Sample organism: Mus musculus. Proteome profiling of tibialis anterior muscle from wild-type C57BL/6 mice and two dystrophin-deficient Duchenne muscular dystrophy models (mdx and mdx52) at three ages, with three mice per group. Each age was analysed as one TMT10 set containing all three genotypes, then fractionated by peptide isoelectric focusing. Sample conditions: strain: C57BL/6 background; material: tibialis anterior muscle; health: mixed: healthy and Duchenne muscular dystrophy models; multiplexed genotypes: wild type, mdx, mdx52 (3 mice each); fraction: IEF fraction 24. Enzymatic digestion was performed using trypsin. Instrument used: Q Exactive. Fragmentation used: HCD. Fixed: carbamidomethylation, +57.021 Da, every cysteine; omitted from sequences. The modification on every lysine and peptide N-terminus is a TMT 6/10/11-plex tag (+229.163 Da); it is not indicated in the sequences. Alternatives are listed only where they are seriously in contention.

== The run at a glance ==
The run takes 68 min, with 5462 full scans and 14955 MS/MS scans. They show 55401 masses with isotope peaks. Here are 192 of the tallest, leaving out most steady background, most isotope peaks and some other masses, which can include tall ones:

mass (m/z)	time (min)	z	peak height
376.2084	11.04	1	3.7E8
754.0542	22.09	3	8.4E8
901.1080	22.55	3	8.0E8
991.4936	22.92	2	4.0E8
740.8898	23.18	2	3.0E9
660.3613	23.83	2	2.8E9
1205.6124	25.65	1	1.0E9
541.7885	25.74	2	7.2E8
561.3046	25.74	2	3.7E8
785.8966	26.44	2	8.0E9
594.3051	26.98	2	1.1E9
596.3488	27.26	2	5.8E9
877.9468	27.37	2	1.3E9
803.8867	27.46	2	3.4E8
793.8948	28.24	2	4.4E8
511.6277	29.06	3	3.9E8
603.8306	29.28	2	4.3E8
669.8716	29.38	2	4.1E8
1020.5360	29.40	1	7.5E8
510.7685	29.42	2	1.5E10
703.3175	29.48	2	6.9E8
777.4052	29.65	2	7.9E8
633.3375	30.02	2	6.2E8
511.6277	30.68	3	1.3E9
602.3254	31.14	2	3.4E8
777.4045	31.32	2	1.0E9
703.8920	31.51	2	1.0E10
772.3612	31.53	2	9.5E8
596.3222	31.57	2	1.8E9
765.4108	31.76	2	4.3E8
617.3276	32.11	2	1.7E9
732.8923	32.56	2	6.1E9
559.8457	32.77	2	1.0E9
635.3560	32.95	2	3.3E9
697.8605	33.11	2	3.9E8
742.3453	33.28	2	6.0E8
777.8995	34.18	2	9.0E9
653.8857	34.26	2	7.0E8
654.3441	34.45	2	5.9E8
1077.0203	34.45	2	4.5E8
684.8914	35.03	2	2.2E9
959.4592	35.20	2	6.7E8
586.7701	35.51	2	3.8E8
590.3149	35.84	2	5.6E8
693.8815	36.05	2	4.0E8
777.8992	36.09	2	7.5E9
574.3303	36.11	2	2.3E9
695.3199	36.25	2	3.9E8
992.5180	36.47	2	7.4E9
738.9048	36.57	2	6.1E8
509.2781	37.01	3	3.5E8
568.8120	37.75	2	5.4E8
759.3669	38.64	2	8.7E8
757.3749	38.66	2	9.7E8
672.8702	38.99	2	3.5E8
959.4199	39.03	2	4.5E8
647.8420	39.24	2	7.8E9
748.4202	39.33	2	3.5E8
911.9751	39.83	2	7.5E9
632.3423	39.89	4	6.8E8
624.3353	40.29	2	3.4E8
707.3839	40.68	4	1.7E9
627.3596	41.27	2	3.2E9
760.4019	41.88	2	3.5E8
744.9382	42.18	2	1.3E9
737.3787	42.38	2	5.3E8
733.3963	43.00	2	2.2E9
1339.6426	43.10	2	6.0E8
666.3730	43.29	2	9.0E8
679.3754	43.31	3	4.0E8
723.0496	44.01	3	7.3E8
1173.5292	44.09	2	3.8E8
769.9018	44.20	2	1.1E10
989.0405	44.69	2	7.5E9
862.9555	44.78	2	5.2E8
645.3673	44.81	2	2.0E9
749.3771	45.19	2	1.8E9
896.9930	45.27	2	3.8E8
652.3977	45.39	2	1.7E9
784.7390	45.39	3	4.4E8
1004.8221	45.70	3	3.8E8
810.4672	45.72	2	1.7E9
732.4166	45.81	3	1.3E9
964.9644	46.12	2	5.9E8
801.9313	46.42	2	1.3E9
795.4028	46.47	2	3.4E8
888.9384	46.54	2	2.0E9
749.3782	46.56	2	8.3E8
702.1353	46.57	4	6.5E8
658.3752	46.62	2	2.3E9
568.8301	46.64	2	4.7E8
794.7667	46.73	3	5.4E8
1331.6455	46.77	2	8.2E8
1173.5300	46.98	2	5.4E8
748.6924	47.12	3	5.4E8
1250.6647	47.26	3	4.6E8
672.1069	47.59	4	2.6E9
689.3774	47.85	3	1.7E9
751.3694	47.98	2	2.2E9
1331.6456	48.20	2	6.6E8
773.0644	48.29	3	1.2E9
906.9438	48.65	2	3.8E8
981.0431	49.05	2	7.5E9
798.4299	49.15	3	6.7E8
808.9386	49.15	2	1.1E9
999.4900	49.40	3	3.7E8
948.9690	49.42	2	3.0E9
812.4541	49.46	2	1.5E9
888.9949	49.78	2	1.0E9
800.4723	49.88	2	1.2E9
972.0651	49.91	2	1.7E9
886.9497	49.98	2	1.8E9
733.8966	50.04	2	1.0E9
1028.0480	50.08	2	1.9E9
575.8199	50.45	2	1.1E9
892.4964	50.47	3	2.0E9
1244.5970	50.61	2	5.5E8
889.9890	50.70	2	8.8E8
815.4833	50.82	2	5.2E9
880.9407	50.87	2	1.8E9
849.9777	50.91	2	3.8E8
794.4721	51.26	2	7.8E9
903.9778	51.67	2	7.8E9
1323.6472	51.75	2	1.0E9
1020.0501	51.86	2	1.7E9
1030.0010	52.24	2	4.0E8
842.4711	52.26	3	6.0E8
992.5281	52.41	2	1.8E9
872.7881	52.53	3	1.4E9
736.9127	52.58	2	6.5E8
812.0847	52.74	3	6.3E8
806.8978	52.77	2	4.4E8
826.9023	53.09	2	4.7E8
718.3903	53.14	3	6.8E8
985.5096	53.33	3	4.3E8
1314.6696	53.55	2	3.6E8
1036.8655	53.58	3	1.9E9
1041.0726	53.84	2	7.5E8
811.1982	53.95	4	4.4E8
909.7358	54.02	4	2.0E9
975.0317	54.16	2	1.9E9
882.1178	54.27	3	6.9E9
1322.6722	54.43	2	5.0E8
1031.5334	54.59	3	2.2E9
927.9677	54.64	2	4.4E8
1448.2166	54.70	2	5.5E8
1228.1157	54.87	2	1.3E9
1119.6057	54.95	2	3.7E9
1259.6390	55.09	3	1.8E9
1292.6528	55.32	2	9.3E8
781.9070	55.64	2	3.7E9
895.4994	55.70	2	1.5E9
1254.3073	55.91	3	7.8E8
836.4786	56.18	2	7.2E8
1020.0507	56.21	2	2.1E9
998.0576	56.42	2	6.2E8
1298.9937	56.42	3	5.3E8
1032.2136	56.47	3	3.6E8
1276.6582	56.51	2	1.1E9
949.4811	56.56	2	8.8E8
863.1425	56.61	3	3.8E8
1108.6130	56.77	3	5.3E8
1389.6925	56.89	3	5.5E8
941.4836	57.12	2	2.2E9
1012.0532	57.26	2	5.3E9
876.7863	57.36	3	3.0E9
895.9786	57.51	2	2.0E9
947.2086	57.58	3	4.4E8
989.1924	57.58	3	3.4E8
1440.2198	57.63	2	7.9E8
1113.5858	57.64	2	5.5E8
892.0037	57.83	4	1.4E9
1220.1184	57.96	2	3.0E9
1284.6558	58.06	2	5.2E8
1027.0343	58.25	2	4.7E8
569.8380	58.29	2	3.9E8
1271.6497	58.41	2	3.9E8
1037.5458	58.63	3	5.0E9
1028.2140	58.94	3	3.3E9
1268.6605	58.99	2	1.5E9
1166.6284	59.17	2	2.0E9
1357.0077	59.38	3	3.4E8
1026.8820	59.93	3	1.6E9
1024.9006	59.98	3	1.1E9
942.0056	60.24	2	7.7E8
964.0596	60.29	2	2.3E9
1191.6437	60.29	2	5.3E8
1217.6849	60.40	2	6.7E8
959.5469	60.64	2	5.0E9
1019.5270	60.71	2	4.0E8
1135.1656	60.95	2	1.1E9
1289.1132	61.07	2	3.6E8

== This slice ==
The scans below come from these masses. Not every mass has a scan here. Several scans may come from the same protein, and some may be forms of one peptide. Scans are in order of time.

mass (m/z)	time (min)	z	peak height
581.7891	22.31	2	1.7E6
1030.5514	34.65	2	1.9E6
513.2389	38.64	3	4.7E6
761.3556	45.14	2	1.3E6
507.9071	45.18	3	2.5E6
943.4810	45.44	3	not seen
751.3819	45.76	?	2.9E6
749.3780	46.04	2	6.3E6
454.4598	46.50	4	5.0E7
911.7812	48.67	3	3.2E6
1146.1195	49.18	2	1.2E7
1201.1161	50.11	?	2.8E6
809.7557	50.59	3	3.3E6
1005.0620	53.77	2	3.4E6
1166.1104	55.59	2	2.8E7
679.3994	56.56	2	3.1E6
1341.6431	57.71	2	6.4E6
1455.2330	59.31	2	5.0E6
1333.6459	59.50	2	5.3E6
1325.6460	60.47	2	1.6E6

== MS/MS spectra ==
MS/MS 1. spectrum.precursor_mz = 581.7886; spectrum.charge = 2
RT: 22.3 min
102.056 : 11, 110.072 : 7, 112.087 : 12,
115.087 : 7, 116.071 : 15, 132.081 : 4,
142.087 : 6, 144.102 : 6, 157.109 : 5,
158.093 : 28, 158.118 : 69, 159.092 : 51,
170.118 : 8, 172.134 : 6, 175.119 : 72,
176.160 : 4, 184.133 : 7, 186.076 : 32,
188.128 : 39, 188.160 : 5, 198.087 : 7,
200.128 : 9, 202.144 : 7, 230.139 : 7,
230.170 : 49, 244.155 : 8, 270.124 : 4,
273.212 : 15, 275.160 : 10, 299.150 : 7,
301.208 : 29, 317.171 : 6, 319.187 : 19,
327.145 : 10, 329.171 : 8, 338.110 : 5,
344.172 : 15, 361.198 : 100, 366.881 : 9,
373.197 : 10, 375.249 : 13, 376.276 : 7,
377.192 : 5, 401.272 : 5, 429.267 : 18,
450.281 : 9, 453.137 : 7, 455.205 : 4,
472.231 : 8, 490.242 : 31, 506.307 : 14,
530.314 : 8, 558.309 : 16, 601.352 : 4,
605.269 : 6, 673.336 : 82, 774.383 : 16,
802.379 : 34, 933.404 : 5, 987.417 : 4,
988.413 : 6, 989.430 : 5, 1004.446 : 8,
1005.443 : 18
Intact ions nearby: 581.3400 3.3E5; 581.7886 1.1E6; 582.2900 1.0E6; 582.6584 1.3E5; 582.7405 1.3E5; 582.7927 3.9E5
Call: AQEDEWR, probability 99%
Protein: Cytochrome c oxidase assembly protein COX11, mitochondrial (Cox11, Q6P8I6)
Peak annotations:
- 175.119: y1
- 361.198: y2
- 490.242: y3
- 605.269: y4
- 301.208: b1
- 429.267: b2
- 558.309: b3
- 673.336: b4
- 802.379: b5
- 157.109: y1-H2O
- 158.093: y1-NH3
- 344.172: y2-NH3
- 472.231: y3-H2O
- 273.212: a1
- 401.272: a2
- 530.314: a3
- 774.383: a5
- 102.056: immonium E
- 112.087: immonium R-NH3
- 159.092: immonium W
- 230.170: tag ion

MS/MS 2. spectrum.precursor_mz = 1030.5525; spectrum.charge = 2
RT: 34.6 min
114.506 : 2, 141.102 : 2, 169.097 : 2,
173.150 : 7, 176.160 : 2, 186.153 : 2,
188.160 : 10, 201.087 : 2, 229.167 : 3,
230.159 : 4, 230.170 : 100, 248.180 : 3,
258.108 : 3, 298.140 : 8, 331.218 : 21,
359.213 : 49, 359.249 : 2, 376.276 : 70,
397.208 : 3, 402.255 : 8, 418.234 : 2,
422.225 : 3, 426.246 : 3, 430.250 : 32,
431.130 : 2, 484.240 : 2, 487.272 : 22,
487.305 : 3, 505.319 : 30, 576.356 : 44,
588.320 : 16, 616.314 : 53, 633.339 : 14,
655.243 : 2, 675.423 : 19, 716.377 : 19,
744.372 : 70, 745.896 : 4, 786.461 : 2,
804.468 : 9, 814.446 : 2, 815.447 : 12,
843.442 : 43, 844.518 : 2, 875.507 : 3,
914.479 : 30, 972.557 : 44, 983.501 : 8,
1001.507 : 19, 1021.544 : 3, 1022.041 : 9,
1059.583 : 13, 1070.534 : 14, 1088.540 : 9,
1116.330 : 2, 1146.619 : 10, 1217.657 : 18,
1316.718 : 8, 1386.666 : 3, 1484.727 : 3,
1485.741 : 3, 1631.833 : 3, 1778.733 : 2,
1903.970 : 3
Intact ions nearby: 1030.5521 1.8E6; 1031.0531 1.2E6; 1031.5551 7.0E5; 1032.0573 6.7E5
Call: EAGEQVASSPAEVAEK, probability 99%
Protein: 3-hydroxyisobutyrate dehydrogenase, mitochondrial (Hibadh, Q99L13)
Peak annotations:
- 376.276: y1
- 505.319: y2
- 576.356: y3
- 675.423: y4
- 804.468: y5
- 875.507: y6
- 972.557: y7
- 1059.583: y8
- 1146.619: y9
- 1217.657: y10
- 1316.718: y11
- 359.213: b1
- 430.250: b2
- 487.272: b3
- 616.314: b4
- 744.372: b5
- 843.442: b6
- 914.479: b7
- 1001.507: b8
- 1088.540: b9
- 359.249: y1-NH3
- 487.305: y2-H2O
- 786.461: y5-H2O
- 983.501: b8-H2O
- 1070.534: b9-H2O
- 331.218: a1
- 402.255: a2
- 588.320: a4
- 716.377: a5
- 815.447: a6
- 1021.544: p-H2O^2
- 1022.041: p-NH3^2
- 141.102: int(PA-CO)
- 169.097: int(PA)
- 201.087: int(AE)
- 258.108: int(EQ)
- 298.140: int(PAE)
- 397.208: int(PAEV)
- 230.170: tag ion

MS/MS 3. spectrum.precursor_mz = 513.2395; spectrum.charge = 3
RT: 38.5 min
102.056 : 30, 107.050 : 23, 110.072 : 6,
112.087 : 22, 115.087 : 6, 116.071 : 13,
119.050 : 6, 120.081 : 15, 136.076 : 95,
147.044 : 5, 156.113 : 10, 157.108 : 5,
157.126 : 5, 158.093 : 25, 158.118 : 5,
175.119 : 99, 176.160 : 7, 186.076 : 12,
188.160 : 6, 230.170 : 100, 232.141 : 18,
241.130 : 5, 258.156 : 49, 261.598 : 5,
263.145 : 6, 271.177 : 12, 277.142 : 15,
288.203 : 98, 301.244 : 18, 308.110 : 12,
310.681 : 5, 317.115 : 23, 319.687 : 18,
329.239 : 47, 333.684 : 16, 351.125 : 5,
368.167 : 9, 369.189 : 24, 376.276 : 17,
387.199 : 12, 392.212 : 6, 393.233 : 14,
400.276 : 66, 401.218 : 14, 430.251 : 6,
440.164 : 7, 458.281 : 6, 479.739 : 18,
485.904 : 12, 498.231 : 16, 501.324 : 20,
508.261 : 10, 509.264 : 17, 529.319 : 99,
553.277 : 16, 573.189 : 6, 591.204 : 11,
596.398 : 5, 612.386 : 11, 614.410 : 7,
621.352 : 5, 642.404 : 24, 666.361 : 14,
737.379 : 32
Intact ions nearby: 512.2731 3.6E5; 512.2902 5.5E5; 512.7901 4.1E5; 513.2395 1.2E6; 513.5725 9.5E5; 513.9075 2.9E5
Call: VAELYEEEM(ox)R plus an aluminium ion in place of three protons (+23.958 Da), site not determined, probability 90%
Protein: Desmin (Des, P31001)
Peak annotations:
- 175.119: y1
- 329.239: b1
- 400.276: b2
- 553.277: b3
- 666.361: b4
- 157.108: y1-H2O
- 158.093: y1-NH3
- 258.156: y2-CH4SO
- 387.199: y3-CH4SO
- 301.244: a1
- 102.056: immonium E
- 112.087: immonium R-NH3
- 136.076: immonium Y
- 230.170: tag ion

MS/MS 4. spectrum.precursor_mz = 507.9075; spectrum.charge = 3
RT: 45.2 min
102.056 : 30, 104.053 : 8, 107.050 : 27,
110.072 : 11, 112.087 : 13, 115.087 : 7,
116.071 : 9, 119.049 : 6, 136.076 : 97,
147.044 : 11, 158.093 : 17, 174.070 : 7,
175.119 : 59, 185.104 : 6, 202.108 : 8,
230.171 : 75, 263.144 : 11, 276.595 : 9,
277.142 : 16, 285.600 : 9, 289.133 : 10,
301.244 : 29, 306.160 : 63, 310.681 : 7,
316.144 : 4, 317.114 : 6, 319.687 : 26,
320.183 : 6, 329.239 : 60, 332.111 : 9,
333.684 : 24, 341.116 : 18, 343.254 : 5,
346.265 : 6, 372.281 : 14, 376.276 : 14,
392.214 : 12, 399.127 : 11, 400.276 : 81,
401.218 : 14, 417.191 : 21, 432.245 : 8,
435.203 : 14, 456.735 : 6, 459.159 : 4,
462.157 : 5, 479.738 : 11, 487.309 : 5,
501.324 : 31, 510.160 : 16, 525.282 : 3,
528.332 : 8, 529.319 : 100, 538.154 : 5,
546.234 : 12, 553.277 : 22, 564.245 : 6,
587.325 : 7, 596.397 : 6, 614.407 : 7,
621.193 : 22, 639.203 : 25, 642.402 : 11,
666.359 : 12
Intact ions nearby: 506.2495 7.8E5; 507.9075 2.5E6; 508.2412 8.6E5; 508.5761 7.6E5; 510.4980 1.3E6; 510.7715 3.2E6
Relative to scan 3, this peptide measures about 16.00 Da lighter. Recurring here: scan 3's b1, b2, b3, b4 and y1.
Call: VAELYEEEMR, carrying an aluminium ion in place of three protons (+23.958 Da) at an undetermined site, probability 90%
Protein: Desmin (Des, P31001)
Peak annotations:
- 175.119: y1
- 306.160: y2
- 435.203: y3
- 564.245: y4
- 329.239: b1
- 400.276: b2
- 553.277: b3
- 666.359: b4
- 158.093: y1-NH3
- 289.133: y2-NH3
- 417.191: y3-H2O
- 546.234: y4-H2O
- 301.244: a1
- 372.281: a2
- 525.282: a3
- 102.056: immonium E
- 104.053: immonium M
- 112.087: immonium R-NH3
- 136.076: immonium Y
- 230.171: tag ion

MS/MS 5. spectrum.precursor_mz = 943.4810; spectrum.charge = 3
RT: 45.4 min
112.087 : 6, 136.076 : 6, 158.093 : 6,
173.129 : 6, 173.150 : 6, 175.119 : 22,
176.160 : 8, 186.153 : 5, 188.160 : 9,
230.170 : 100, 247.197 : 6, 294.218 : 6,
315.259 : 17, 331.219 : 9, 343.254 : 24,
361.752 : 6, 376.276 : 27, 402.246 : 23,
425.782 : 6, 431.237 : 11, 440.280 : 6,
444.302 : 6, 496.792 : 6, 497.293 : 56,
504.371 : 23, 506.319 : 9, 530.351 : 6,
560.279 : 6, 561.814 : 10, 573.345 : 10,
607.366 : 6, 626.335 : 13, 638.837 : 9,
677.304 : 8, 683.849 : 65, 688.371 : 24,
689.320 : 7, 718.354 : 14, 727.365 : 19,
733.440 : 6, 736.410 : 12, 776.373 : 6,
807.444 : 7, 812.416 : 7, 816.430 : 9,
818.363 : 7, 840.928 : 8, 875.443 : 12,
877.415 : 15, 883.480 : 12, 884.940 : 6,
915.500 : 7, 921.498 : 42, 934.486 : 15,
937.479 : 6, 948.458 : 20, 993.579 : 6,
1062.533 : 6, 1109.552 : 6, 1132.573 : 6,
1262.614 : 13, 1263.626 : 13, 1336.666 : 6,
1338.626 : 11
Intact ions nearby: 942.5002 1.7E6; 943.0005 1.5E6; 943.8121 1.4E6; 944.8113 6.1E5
Call: KYQN(deam)EEDSLGGSLATVCDINR, probability 80%; KYQ(deam)NEEDSLGGSLATVCDINR, probability 20%
The peaks do not settle the modification site.
Protein: 2-methoxy-6-polyprenyl-1,4-benzoquinol methylase, mitochondrial (Coq5, Q9CXI0)
Peak annotations for the leading candidate:
- 175.119: y1
- 402.246: y3
- 677.304: y5
- 776.373: y6
- 877.415: y7
- 948.458: y8
- 1262.614: y12
- 294.218: b1^2
- 993.579: b4
- 497.293: b4^2
- 561.814: b5^2
- 626.335: b6^2
- 683.849: b7^2
- 727.365: b8^2
- 812.416: b10^2
- 840.928: b11^2
- 158.093: y1-NH3
- 718.354: b8-H2O^2
- 875.443: b12-H2O^2
- 937.479: p-H2O^3
- 112.087: immonium R-NH3
- 136.076: immonium Y
- 230.170: tag ion
- 1263.626: y12 M+1

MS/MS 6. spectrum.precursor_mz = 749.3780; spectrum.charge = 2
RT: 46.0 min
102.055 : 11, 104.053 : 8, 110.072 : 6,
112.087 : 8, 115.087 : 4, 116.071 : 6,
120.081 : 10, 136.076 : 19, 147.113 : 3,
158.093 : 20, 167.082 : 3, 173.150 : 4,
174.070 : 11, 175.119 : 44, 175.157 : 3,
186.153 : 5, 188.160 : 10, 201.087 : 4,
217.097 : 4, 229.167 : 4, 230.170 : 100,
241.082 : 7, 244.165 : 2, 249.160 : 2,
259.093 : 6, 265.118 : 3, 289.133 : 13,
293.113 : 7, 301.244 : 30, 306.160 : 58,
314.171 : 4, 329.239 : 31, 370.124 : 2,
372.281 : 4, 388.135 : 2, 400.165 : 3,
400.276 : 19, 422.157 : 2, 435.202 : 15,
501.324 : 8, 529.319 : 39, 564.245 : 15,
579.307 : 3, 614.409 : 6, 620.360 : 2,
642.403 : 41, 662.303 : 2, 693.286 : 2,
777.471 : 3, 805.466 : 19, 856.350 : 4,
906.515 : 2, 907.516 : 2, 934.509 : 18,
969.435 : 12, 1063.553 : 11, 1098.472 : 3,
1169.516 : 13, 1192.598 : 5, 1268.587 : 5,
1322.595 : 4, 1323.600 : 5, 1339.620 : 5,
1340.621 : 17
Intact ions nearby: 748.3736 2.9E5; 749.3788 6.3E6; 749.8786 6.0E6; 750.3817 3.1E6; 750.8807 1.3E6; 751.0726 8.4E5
Compared with scan 4, the neutral mass is about 23.96 Da lighter. The peaks in common include scan 4's b1, b2, y1, y2, y3 and y4. Moved by the same mass: scan 4's b3 to 529.319, b4 to 642.403.
Call: VAELYEEEMR, probability 99%
Protein: Desmin (Des, P31001)
Peak annotations:
- 175.119: y1
- 306.160: y2
- 435.202: y3
- 564.245: y4
- 693.286: y5
- 856.350: y6
- 969.435: y7
- 1098.472: y8
- 1169.516: y9
- 329.239: b1
- 400.276: b2
- 529.319: b3
- 642.403: b4
- 805.466: b5
- 934.509: b6
- 1063.553: b7
- 1192.598: b8
- 158.093: y1-NH3
- 289.133: y2-NH3
- 301.244: a1
- 372.281: a2
- 501.324: a3
- 614.409: a4
- 777.471: a5
- 906.515: a6
- 201.087: int(AE)
- 241.082: int(EE-H2O)
- 259.093: int(EE)
- 265.118: int(YE-CO)
- 293.113: int(YE)
- 314.171: int(AEL)
- 370.124: int(EEE-H2O)
- 388.135: int(EEE)
- 422.157: int(YEE)
- 102.055: immonium E
- 104.053: immonium M
- 112.087: immonium R-NH3
- 136.076: immonium Y
- 230.170: tag ion
- 907.516: a6 M+1

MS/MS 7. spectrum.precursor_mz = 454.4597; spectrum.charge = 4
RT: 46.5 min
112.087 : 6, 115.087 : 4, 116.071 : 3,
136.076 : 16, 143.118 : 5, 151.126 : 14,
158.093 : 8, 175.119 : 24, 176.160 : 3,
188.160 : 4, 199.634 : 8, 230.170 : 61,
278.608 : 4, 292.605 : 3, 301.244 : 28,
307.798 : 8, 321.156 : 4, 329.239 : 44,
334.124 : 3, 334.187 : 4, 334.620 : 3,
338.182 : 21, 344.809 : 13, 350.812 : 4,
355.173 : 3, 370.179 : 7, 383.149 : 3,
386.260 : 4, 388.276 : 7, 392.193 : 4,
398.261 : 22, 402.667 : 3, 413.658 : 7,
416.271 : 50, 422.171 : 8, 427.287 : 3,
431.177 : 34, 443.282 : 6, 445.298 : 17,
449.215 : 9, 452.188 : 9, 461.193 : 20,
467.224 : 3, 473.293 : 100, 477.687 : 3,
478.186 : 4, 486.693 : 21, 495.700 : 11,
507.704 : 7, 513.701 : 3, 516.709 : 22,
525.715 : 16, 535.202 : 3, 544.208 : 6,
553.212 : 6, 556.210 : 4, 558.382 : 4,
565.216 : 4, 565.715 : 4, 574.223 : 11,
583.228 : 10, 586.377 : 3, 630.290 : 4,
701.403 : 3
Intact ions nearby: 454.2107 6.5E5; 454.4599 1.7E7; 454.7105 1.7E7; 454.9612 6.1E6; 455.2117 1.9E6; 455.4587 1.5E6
Call: no peptide assigned

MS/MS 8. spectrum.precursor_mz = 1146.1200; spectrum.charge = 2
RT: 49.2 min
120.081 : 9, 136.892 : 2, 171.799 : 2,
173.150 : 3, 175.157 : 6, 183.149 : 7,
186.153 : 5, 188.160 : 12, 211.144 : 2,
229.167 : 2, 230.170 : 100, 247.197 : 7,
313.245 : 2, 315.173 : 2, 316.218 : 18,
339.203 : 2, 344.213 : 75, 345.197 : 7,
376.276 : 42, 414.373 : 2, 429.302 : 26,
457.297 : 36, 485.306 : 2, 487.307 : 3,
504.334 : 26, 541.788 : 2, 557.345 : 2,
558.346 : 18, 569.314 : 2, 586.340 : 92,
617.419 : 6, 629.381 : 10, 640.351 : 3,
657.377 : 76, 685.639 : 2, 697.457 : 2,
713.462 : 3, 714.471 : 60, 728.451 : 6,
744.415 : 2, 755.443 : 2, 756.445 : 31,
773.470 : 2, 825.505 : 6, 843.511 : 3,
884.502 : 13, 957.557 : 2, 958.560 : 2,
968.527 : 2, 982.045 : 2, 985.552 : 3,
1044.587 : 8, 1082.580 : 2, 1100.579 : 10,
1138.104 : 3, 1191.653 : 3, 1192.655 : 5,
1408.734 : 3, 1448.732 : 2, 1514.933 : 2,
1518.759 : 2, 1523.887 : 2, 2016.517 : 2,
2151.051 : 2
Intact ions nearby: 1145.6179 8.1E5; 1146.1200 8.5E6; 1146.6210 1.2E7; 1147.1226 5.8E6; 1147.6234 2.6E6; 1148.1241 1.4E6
Call: NLEAVQTDFSNEPLQK, probability 99%
Protein: Guanine nucleotide-exchange factor SEC12 (Preb, Q9WUQ2)
Peak annotations:
- 376.276: y1
- 504.334: y2
- 617.419: y3
- 714.471: y4
- 843.511: y5
- 957.557: y6
- 1044.587: y7
- 1191.653: y8
- 344.213: b1
- 457.297: b2
- 586.340: b3
- 657.377: b4
- 756.445: b5
- 884.502: b6
- 985.552: b7
- 1100.579: b8
- 1448.732: b11
- 487.307: y2-NH3
- 825.505: y5-H2O
- 1518.759: y11-NH3
- 569.314: b3-NH3
- 640.351: b4-NH3
- 968.527: b7-NH3
- 316.218: a1
- 429.302: a2
- 558.346: a3
- 629.381: a4
- 728.451: a5
- 183.149: int(PL-CO)
- 211.144: int(PL)
- 339.203: int(PLQ)
- 120.081: immonium F
- 230.170: tag ion
- 958.560: y6 M+1

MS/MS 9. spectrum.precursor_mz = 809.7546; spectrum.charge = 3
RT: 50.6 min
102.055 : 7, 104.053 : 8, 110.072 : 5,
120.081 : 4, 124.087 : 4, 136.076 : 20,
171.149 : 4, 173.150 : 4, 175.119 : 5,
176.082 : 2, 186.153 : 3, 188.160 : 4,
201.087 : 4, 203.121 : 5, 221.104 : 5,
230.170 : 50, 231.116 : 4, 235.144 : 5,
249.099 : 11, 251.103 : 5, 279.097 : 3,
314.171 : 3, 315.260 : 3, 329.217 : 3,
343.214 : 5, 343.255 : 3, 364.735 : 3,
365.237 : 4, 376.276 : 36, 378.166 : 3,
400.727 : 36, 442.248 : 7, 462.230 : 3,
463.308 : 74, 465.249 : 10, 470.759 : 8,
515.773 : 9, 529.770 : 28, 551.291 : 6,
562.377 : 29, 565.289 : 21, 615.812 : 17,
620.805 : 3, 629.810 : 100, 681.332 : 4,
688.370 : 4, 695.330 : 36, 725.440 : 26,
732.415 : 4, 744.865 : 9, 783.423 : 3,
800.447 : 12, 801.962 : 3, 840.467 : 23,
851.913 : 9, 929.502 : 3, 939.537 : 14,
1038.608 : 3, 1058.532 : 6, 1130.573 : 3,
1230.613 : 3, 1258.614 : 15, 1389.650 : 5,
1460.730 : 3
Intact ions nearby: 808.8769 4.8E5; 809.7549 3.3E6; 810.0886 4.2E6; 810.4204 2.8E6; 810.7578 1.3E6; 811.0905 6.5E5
Call: LRGEDEEAEMVVDYVSK, probability 99%
Protein: Mitochondrial 10-formyltetrahydrofolate dehydrogenase (Aldh1l2, Q8K009)
Peak annotations:
- 376.276: y1
- 463.308: y2
- 562.377: y3
- 725.440: y4
- 840.467: y5
- 939.537: y6
- 1038.608: y7
- 343.255: b1
- 343.214: b4^2
- 800.447: b5
- 400.727: b5^2
- 465.249: b6^2
- 1058.532: b7
- 529.770: b7^2
- 565.289: b8^2
- 1258.614: b9
- 629.810: b9^2
- 1389.650: b10
- 695.330: b10^2
- 744.865: b11^2
- 851.913: b13^2
- 783.423: b5-NH3
- 620.805: b9-H2O^2
- 315.260: a1
- 1230.613: a9
- 201.087: int(EA)
- 203.121: int(MV-CO)
- 231.116: int(MV)
- 251.103: int(DY-CO)
- 279.097: int(DY)
- 314.171: int(VVD)
- 378.166: int(VDY)
- 102.055: immonium E
- 104.053: immonium M
- 136.076: immonium Y
- 230.170: tag ion

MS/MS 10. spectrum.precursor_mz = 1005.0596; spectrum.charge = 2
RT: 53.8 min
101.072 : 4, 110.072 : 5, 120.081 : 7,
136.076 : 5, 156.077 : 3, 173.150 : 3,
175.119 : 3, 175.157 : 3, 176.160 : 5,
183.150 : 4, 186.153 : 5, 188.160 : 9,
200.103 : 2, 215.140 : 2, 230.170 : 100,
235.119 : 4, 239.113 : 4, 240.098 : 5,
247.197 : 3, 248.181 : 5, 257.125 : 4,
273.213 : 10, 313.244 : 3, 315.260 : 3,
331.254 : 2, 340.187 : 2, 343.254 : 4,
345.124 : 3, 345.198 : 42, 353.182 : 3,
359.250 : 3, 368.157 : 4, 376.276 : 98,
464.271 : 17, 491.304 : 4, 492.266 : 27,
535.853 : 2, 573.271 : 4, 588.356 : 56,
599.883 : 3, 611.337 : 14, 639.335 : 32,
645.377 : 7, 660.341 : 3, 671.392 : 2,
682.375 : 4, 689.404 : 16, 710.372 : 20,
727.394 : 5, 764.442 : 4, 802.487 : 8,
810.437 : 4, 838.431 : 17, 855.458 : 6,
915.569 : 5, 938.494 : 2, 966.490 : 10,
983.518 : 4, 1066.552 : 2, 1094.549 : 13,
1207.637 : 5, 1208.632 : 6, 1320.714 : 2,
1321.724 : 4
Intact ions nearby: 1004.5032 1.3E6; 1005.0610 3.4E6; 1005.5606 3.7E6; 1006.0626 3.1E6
Call: DFFAQQQLLTPDK, probability 99%
Protein: Cytosolic iron-sulfur assembly component 3 (Ciao3, Q7TMW6)
Peak annotations:
- 376.276: y1
- 491.304: y2
- 588.356: y3
- 689.404: y4
- 802.487: y5
- 915.569: y6
- 345.198: b1
- 492.266: b2
- 639.335: b3
- 710.372: b4
- 838.431: b5
- 966.490: b6
- 1094.549: b7
- 1207.637: b8
- 1320.714: b9
- 359.250: y1-NH3
- 671.392: y4-H2O
- 464.271: a2
- 611.337: a3
- 682.375: a4
- 810.437: a5
- 938.494: a6
- 1066.552: a7
- 200.103: int(AQ)
- 215.140: int(LT)
- 257.125: int(QQ)
- 101.072: immonium Q
- 120.081: immonium F
- 230.170: tag ion
- 1208.632: b8 M+1
- 1321.724: b9 M+1

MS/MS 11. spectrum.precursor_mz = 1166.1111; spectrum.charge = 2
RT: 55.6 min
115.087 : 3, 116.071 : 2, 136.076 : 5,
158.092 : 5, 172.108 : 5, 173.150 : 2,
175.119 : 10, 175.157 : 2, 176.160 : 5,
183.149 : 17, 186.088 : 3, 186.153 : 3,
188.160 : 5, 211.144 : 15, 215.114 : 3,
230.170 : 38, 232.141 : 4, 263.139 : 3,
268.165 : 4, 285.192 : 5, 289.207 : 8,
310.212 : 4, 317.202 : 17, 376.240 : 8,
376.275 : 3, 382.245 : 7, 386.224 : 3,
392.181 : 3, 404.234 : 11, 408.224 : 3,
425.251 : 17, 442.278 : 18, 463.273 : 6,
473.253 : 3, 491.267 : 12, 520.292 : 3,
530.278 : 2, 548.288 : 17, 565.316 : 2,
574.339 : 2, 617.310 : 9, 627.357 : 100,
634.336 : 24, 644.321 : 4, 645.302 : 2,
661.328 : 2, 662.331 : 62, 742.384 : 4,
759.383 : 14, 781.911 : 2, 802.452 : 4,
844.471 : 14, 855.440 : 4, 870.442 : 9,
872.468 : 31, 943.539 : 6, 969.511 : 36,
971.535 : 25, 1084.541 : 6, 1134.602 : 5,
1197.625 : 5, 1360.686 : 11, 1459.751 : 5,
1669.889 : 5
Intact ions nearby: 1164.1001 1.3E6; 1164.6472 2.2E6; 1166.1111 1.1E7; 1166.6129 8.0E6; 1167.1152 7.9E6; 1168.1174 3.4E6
Call: SSSGNPLVYLDVGADGQPLGR, probability 99%
Protein: Peptidyl-prolyl cis-trans isomerase F, mitochondrial (Ppif, Q99KR7)
Peak annotations:
- 175.119: y1
- 232.141: y2
- 442.278: y4
- 627.357: y6
- 742.384: y7
- 870.442: y9
- 969.511: y10
- 1084.541: y11
- 1197.625: y12
- 1360.686: y13
- 1459.751: y14
- 1669.889: y16
- 317.202: b1
- 404.234: b2
- 491.267: b3
- 548.288: b4
- 662.331: b5
- 759.383: b6
- 872.468: b7
- 971.535: b8
- 1134.602: b9
- 158.092: y1-NH3
- 215.114: y2-NH3
- 425.251: y4-NH3
- 386.224: b2-H2O
- 473.253: b3-H2O
- 530.278: b4-H2O
- 644.321: b5-H2O
- 645.302: b5-NH3
- 855.440: b7-NH3
- 289.207: a1
- 376.240: a2
- 463.273: a3
- 520.292: a4
- 634.336: a5
- 844.471: a7
- 943.539: a8
- 183.149: int(PL-CO)
- 186.088: int(GQ)
- 211.144: int(PL)
- 263.139: int(VY)
- 268.165: int(PLG)
- 310.212: int(PLV)
- 392.181: int(YLD)
- 136.076: immonium Y
- 230.170: tag ion

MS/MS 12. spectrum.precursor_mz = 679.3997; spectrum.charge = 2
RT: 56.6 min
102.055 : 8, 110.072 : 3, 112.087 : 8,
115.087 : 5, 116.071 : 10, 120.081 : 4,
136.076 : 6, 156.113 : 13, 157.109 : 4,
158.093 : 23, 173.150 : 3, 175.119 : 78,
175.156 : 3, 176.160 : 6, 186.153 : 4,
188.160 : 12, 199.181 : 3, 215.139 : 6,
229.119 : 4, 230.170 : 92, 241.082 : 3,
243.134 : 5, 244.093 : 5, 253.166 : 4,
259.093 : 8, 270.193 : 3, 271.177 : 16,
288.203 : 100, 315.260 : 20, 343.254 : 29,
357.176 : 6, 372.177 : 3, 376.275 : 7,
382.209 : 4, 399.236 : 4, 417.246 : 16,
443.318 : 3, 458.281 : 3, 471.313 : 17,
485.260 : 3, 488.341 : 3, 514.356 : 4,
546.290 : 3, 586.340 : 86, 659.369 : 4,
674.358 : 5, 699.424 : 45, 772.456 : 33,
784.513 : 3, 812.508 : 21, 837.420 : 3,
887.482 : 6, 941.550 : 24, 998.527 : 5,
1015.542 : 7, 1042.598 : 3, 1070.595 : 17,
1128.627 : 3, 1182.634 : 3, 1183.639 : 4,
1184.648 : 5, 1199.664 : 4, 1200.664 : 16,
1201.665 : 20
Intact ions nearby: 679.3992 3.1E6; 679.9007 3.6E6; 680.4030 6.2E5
Call: LQDLIEEIR, probability 99%
Protein: AP-1 complex subunit gamma-like 2 (Ap1g2, O88512)
Peak annotations:
- 175.119: y1
- 288.203: y2
- 417.246: y3
- 546.290: y4
- 659.369: y5
- 772.456: y6
- 887.482: y7
- 1015.542: y8
- 343.254: b1
- 471.313: b2
- 586.340: b3
- 699.424: b4
- 812.508: b5
- 941.550: b6
- 1070.595: b7
- 157.109: y1-H2O
- 158.093: y1-NH3
- 270.193: y2-H2O
- 271.177: y2-NH3
- 399.236: y3-H2O
- 315.260: a1
- 443.318: a2
- 784.513: a5
- 1042.598: a7
- 215.139: int(IE-CO)
- 229.119: int(DL)
- 241.082: int(EE-H2O)
- 243.134: int(IE)
- 244.093: int(QD)
- 259.093: int(EE)
- 357.176: int(QDL)
- 372.177: int(IEE)
- 485.260: int(LIEE)
- 102.055: immonium E
- 112.087: immonium R-NH3
- 230.170: tag ion

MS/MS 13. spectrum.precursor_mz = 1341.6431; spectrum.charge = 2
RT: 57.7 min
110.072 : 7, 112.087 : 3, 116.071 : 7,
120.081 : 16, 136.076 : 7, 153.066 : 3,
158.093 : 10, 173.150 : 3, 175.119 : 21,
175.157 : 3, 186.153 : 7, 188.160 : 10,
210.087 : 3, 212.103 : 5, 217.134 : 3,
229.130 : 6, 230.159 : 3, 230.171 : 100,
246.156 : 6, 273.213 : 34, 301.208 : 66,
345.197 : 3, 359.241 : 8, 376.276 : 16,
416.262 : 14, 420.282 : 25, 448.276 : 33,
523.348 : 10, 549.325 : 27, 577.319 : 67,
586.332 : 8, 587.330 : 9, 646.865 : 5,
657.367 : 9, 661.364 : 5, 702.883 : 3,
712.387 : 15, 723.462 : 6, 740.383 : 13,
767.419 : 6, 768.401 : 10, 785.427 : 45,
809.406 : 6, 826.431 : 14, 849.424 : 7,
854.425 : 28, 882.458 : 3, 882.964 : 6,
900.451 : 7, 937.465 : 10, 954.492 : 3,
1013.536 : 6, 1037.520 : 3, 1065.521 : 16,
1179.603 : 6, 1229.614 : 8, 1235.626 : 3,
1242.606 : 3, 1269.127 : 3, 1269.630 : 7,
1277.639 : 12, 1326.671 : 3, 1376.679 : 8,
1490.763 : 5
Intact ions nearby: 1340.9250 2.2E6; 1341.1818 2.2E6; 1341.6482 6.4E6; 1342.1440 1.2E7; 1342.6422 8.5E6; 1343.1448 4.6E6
Call: AFEYNM(ox)QIFSELDQAGSM(ox)LAR, probability 99%
Protein: Heme oxygenase 2 (Hmox2, O70252)
Peak annotations:
- 175.119: y1
- 246.156: y2
- 359.241: y3
- 849.424: y8
- 301.208: b1
- 448.276: b2
- 577.319: b3
- 740.383: b4
- 854.425: b5
- 1242.606: b8
- 158.093: y1-NH3
- 229.130: y2-NH3
- 586.332: y6-CH4SO
- 657.367: y7-CH4SO
- 785.427: y8-CH4SO
- 900.451: y9-CH4SO
- 1013.536: y10-CH4SO
- 1229.614: y12-CH4SO
- 1376.679: y13-CH4SO
- 937.465: b6-CH4SO
- 1065.521: b7-CH4SO
- 273.213: a1
- 420.282: a2
- 549.325: a3
- 712.387: a4
- 826.431: a5
- 112.087: immonium R-NH3
- 120.081: immonium F
- 136.076: immonium Y
- 230.171: tag ion

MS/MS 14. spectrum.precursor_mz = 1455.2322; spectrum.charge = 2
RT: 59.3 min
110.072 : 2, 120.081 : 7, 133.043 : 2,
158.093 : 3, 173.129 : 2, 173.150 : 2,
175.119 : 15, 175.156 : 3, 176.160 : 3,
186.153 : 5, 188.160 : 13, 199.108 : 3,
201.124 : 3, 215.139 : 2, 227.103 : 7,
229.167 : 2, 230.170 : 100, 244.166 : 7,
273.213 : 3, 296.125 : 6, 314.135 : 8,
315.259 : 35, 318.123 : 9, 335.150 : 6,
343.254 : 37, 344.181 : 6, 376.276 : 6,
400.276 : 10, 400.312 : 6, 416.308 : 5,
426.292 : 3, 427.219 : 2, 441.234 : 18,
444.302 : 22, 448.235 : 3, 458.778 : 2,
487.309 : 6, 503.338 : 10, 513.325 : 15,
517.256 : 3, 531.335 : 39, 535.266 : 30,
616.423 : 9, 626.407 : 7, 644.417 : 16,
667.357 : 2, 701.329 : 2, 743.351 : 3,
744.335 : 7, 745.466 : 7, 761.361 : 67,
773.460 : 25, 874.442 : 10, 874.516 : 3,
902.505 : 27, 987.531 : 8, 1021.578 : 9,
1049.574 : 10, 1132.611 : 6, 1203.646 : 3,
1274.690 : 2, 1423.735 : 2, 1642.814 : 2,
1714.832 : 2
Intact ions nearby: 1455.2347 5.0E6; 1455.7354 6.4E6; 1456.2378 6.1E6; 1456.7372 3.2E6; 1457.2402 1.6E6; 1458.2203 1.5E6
Call: LTSLEEFM(ox)AANNNLELIPESLCR, probability 99%
Protein: Protein flightless-1 homolog (Flii, Q9JJ28)
Peak annotations:
- 175.119: y1
- 335.150: y2
- 448.235: y3
- 535.266: y4
- 761.361: y6
- 874.442: y7
- 987.531: y8
- 1642.814: y14
- 343.254: b1
- 444.302: b2
- 531.335: b3
- 644.417: b4
- 773.460: b5
- 902.505: b6
- 1049.574: b7
- 158.093: y1-NH3
- 318.123: y2-NH3
- 517.256: y4-H2O
- 743.351: y6-H2O
- 744.335: y6-NH3
- 426.292: b2-H2O
- 513.325: b3-H2O
- 626.407: b4-H2O
- 1132.611: b8-CH4SO
- 1203.646: b9-CH4SO
- 1274.690: b10-CH4SO
- 315.259: a1
- 416.308: a2
- 503.338: a3
- 616.423: a4
- 745.466: a5
- 1021.578: a7
- 173.129: int(SL-CO)
- 199.108: int(PE-CO)
- 201.124: int(SL)
- 227.103: int(PE)
- 296.125: int(PES-H2O)
- 314.135: int(PES)
- 427.219: int(IPES)
- 120.081: immonium F
- 133.043: immonium C(cam)
- 230.170: tag ion

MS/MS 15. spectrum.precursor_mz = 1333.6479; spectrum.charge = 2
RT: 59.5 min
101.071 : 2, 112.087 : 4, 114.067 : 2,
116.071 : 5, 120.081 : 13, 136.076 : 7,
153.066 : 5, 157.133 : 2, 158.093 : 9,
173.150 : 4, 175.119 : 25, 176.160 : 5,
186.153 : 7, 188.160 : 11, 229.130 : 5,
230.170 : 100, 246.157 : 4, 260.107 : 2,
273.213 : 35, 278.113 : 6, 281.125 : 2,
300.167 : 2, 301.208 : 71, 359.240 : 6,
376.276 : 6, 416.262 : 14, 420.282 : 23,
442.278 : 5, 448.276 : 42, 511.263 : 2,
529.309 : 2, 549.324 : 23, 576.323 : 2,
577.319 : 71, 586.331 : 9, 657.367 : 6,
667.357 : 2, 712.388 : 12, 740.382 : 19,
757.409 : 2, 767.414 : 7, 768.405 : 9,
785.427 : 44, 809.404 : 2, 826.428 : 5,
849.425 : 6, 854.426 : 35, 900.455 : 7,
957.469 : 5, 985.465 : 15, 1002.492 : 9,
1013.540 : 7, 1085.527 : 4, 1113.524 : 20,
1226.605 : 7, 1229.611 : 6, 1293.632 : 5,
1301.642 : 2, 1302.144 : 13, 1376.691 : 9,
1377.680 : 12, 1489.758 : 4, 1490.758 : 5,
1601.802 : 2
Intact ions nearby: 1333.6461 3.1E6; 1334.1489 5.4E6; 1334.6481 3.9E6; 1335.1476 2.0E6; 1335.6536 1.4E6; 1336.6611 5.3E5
Relative to scan 13, this peptide measures about 15.99 Da lighter. The peaks in common include that scan's b2, b3, b4, b5, y1, y2, y3 and y8. Moved by the same mass: that scan's b8 to 1226.605.
Call: AFEYNMQIFSELDQAGSM(ox)LAR, probability 99%
Protein: Heme oxygenase 2 (Hmox2, O70252)
Peak annotations:
- 175.119: y1
- 246.157: y2
- 359.240: y3
- 849.425: y8
- 301.208: b1
- 448.276: b2
- 577.319: b3
- 740.382: b4
- 854.426: b5
- 985.465: b6
- 1113.524: b7
- 1226.605: b8
- 158.093: y1-NH3
- 229.130: y2-NH3
- 442.278: y4-CH4SO
- 529.309: y5-CH4SO
- 586.331: y6-CH4SO
- 657.367: y7-CH4SO
- 785.427: y8-CH4SO
- 900.455: y9-CH4SO
- 1013.540: y10-CH4SO
- 1229.611: y12-CH4SO
- 1489.758: y14-CH4SO
- 273.213: a1
- 420.282: a2
- 549.324: a3
- 712.388: a4
- 826.428: a5
- 957.469: a6
- 1085.527: a7
- 1301.642: p-CH4SO^2
- 260.107: int(MQ)
- 278.113: int(YN)
- 101.071: immonium Q
- 112.087: immonium R-NH3
- 120.081: immonium F
- 136.076: immonium Y
- 230.170: tag ion
- 1490.758: y14-CH4SO M+1

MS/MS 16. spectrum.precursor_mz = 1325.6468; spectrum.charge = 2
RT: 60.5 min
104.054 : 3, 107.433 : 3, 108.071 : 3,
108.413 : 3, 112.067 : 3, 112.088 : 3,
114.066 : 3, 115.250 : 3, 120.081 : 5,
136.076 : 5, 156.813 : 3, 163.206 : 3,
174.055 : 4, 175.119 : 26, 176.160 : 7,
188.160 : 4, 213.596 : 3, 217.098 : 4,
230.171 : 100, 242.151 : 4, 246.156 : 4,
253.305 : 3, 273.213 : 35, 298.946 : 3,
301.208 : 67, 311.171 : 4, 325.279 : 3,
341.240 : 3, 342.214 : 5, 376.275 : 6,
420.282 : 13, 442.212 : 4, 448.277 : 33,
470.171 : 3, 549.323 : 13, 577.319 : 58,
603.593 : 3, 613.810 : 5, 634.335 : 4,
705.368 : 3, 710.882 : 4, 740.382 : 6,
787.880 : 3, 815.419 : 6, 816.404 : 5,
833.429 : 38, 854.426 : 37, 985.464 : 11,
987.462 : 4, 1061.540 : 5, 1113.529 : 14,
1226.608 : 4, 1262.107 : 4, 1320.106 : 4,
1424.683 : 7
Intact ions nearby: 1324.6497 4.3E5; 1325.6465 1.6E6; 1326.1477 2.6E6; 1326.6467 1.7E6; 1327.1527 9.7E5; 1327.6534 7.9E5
Compared with scan 15, the neutral mass is about 16.00 Da lighter. The peaks in common include that scan's b3, b4, b5, b6, b7, b8, y1 and y2. Shifted by that mass: scan 15's y8 to 833.429.
Call: AFEYNMQIFSELDQAGSMLAR, probability 90%; AFEYNMQIFSELDQASGMLAR, probability 5%
Two adjacent residues could be the other way round.
Protein: Heme oxygenase 2 (Hmox2, O70252)
Peak annotations for the leading candidate:
- 175.119: y1
- 246.156: y2
- 634.335: y6
- 705.368: y7
- 833.429: y8
- 1061.540: y10
- 1424.683: y13
- 301.208: b1
- 448.277: b2
- 577.319: b3
- 740.382: b4
- 854.426: b5
- 985.464: b6
- 1113.529: b7
- 1226.608: b8
- 342.214: y3-NH3
- 815.419: y8-H2O
- 816.404: y8-NH3
- 273.213: a1
- 420.282: a2
- 549.323: a3
- 242.151: int(QI)
- 104.054: immonium M
- 112.088: immonium R-NH3
- 120.081: immonium F
- 136.076: immonium Y
- 230.171: tag ion

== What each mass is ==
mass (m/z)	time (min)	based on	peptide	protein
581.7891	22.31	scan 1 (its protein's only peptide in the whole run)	AQEDEWR	Cox11 (rests on one peptide)
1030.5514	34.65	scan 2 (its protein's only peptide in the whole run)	EAGEQVASSPAEVAEK	Hibadh (rests on one peptide)
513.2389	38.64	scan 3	VAELYEEEM(ox)R, carrying an aluminium ion in place of three protons (+23.958 Da) at an undetermined site	Des
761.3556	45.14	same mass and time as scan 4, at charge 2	VAELYEEEMR + an aluminium ion in place of three protons (+23.958 Da) (site open)	Des
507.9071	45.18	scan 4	VAELYEEEMR with an aluminium ion in place of three protons (+23.958 Da); the site is not settled	Des
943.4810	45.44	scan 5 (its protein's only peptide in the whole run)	KYQN(deam)EEDSLGGSLATVCDINR (site uncertain)	Coq5 (rests on one peptide)
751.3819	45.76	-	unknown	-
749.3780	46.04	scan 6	VAELYEEEMR	Des
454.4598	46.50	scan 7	unknown	-
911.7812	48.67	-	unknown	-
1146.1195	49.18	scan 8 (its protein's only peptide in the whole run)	NLEAVQTDFSNEPLQK	Preb (rests on one peptide)
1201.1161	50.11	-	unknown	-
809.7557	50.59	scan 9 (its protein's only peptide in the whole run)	LRGEDEEAEMVVDYVSK	Aldh1l2 (rests on one peptide)
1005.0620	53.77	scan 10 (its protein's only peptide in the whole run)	DFFAQQQLLTPDK	Ciao3 (rests on one peptide)
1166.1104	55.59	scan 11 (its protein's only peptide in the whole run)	SSSGNPLVYLDVGADGQPLGR	Ppif (rests on one peptide)
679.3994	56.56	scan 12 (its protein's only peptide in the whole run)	LQDLIEEIR	Ap1g2 (rests on one peptide)
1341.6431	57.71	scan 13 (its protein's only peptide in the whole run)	AFEYNM(ox)QIFSELDQAGSM(ox)LAR	Hmox2 (rests on one peptide)
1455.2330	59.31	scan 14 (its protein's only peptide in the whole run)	LTSLEEFM(ox)AANNNLELIPESLCR	Flii (rests on one peptide)
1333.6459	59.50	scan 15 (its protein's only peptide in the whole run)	AFEYNMQIFSELDQAGSM(ox)LAR	Hmox2 (rests on one peptide)
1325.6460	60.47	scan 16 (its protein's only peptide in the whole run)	AFEYNMQIFSELDQAGSMLAR	Hmox2 (rests on one peptide)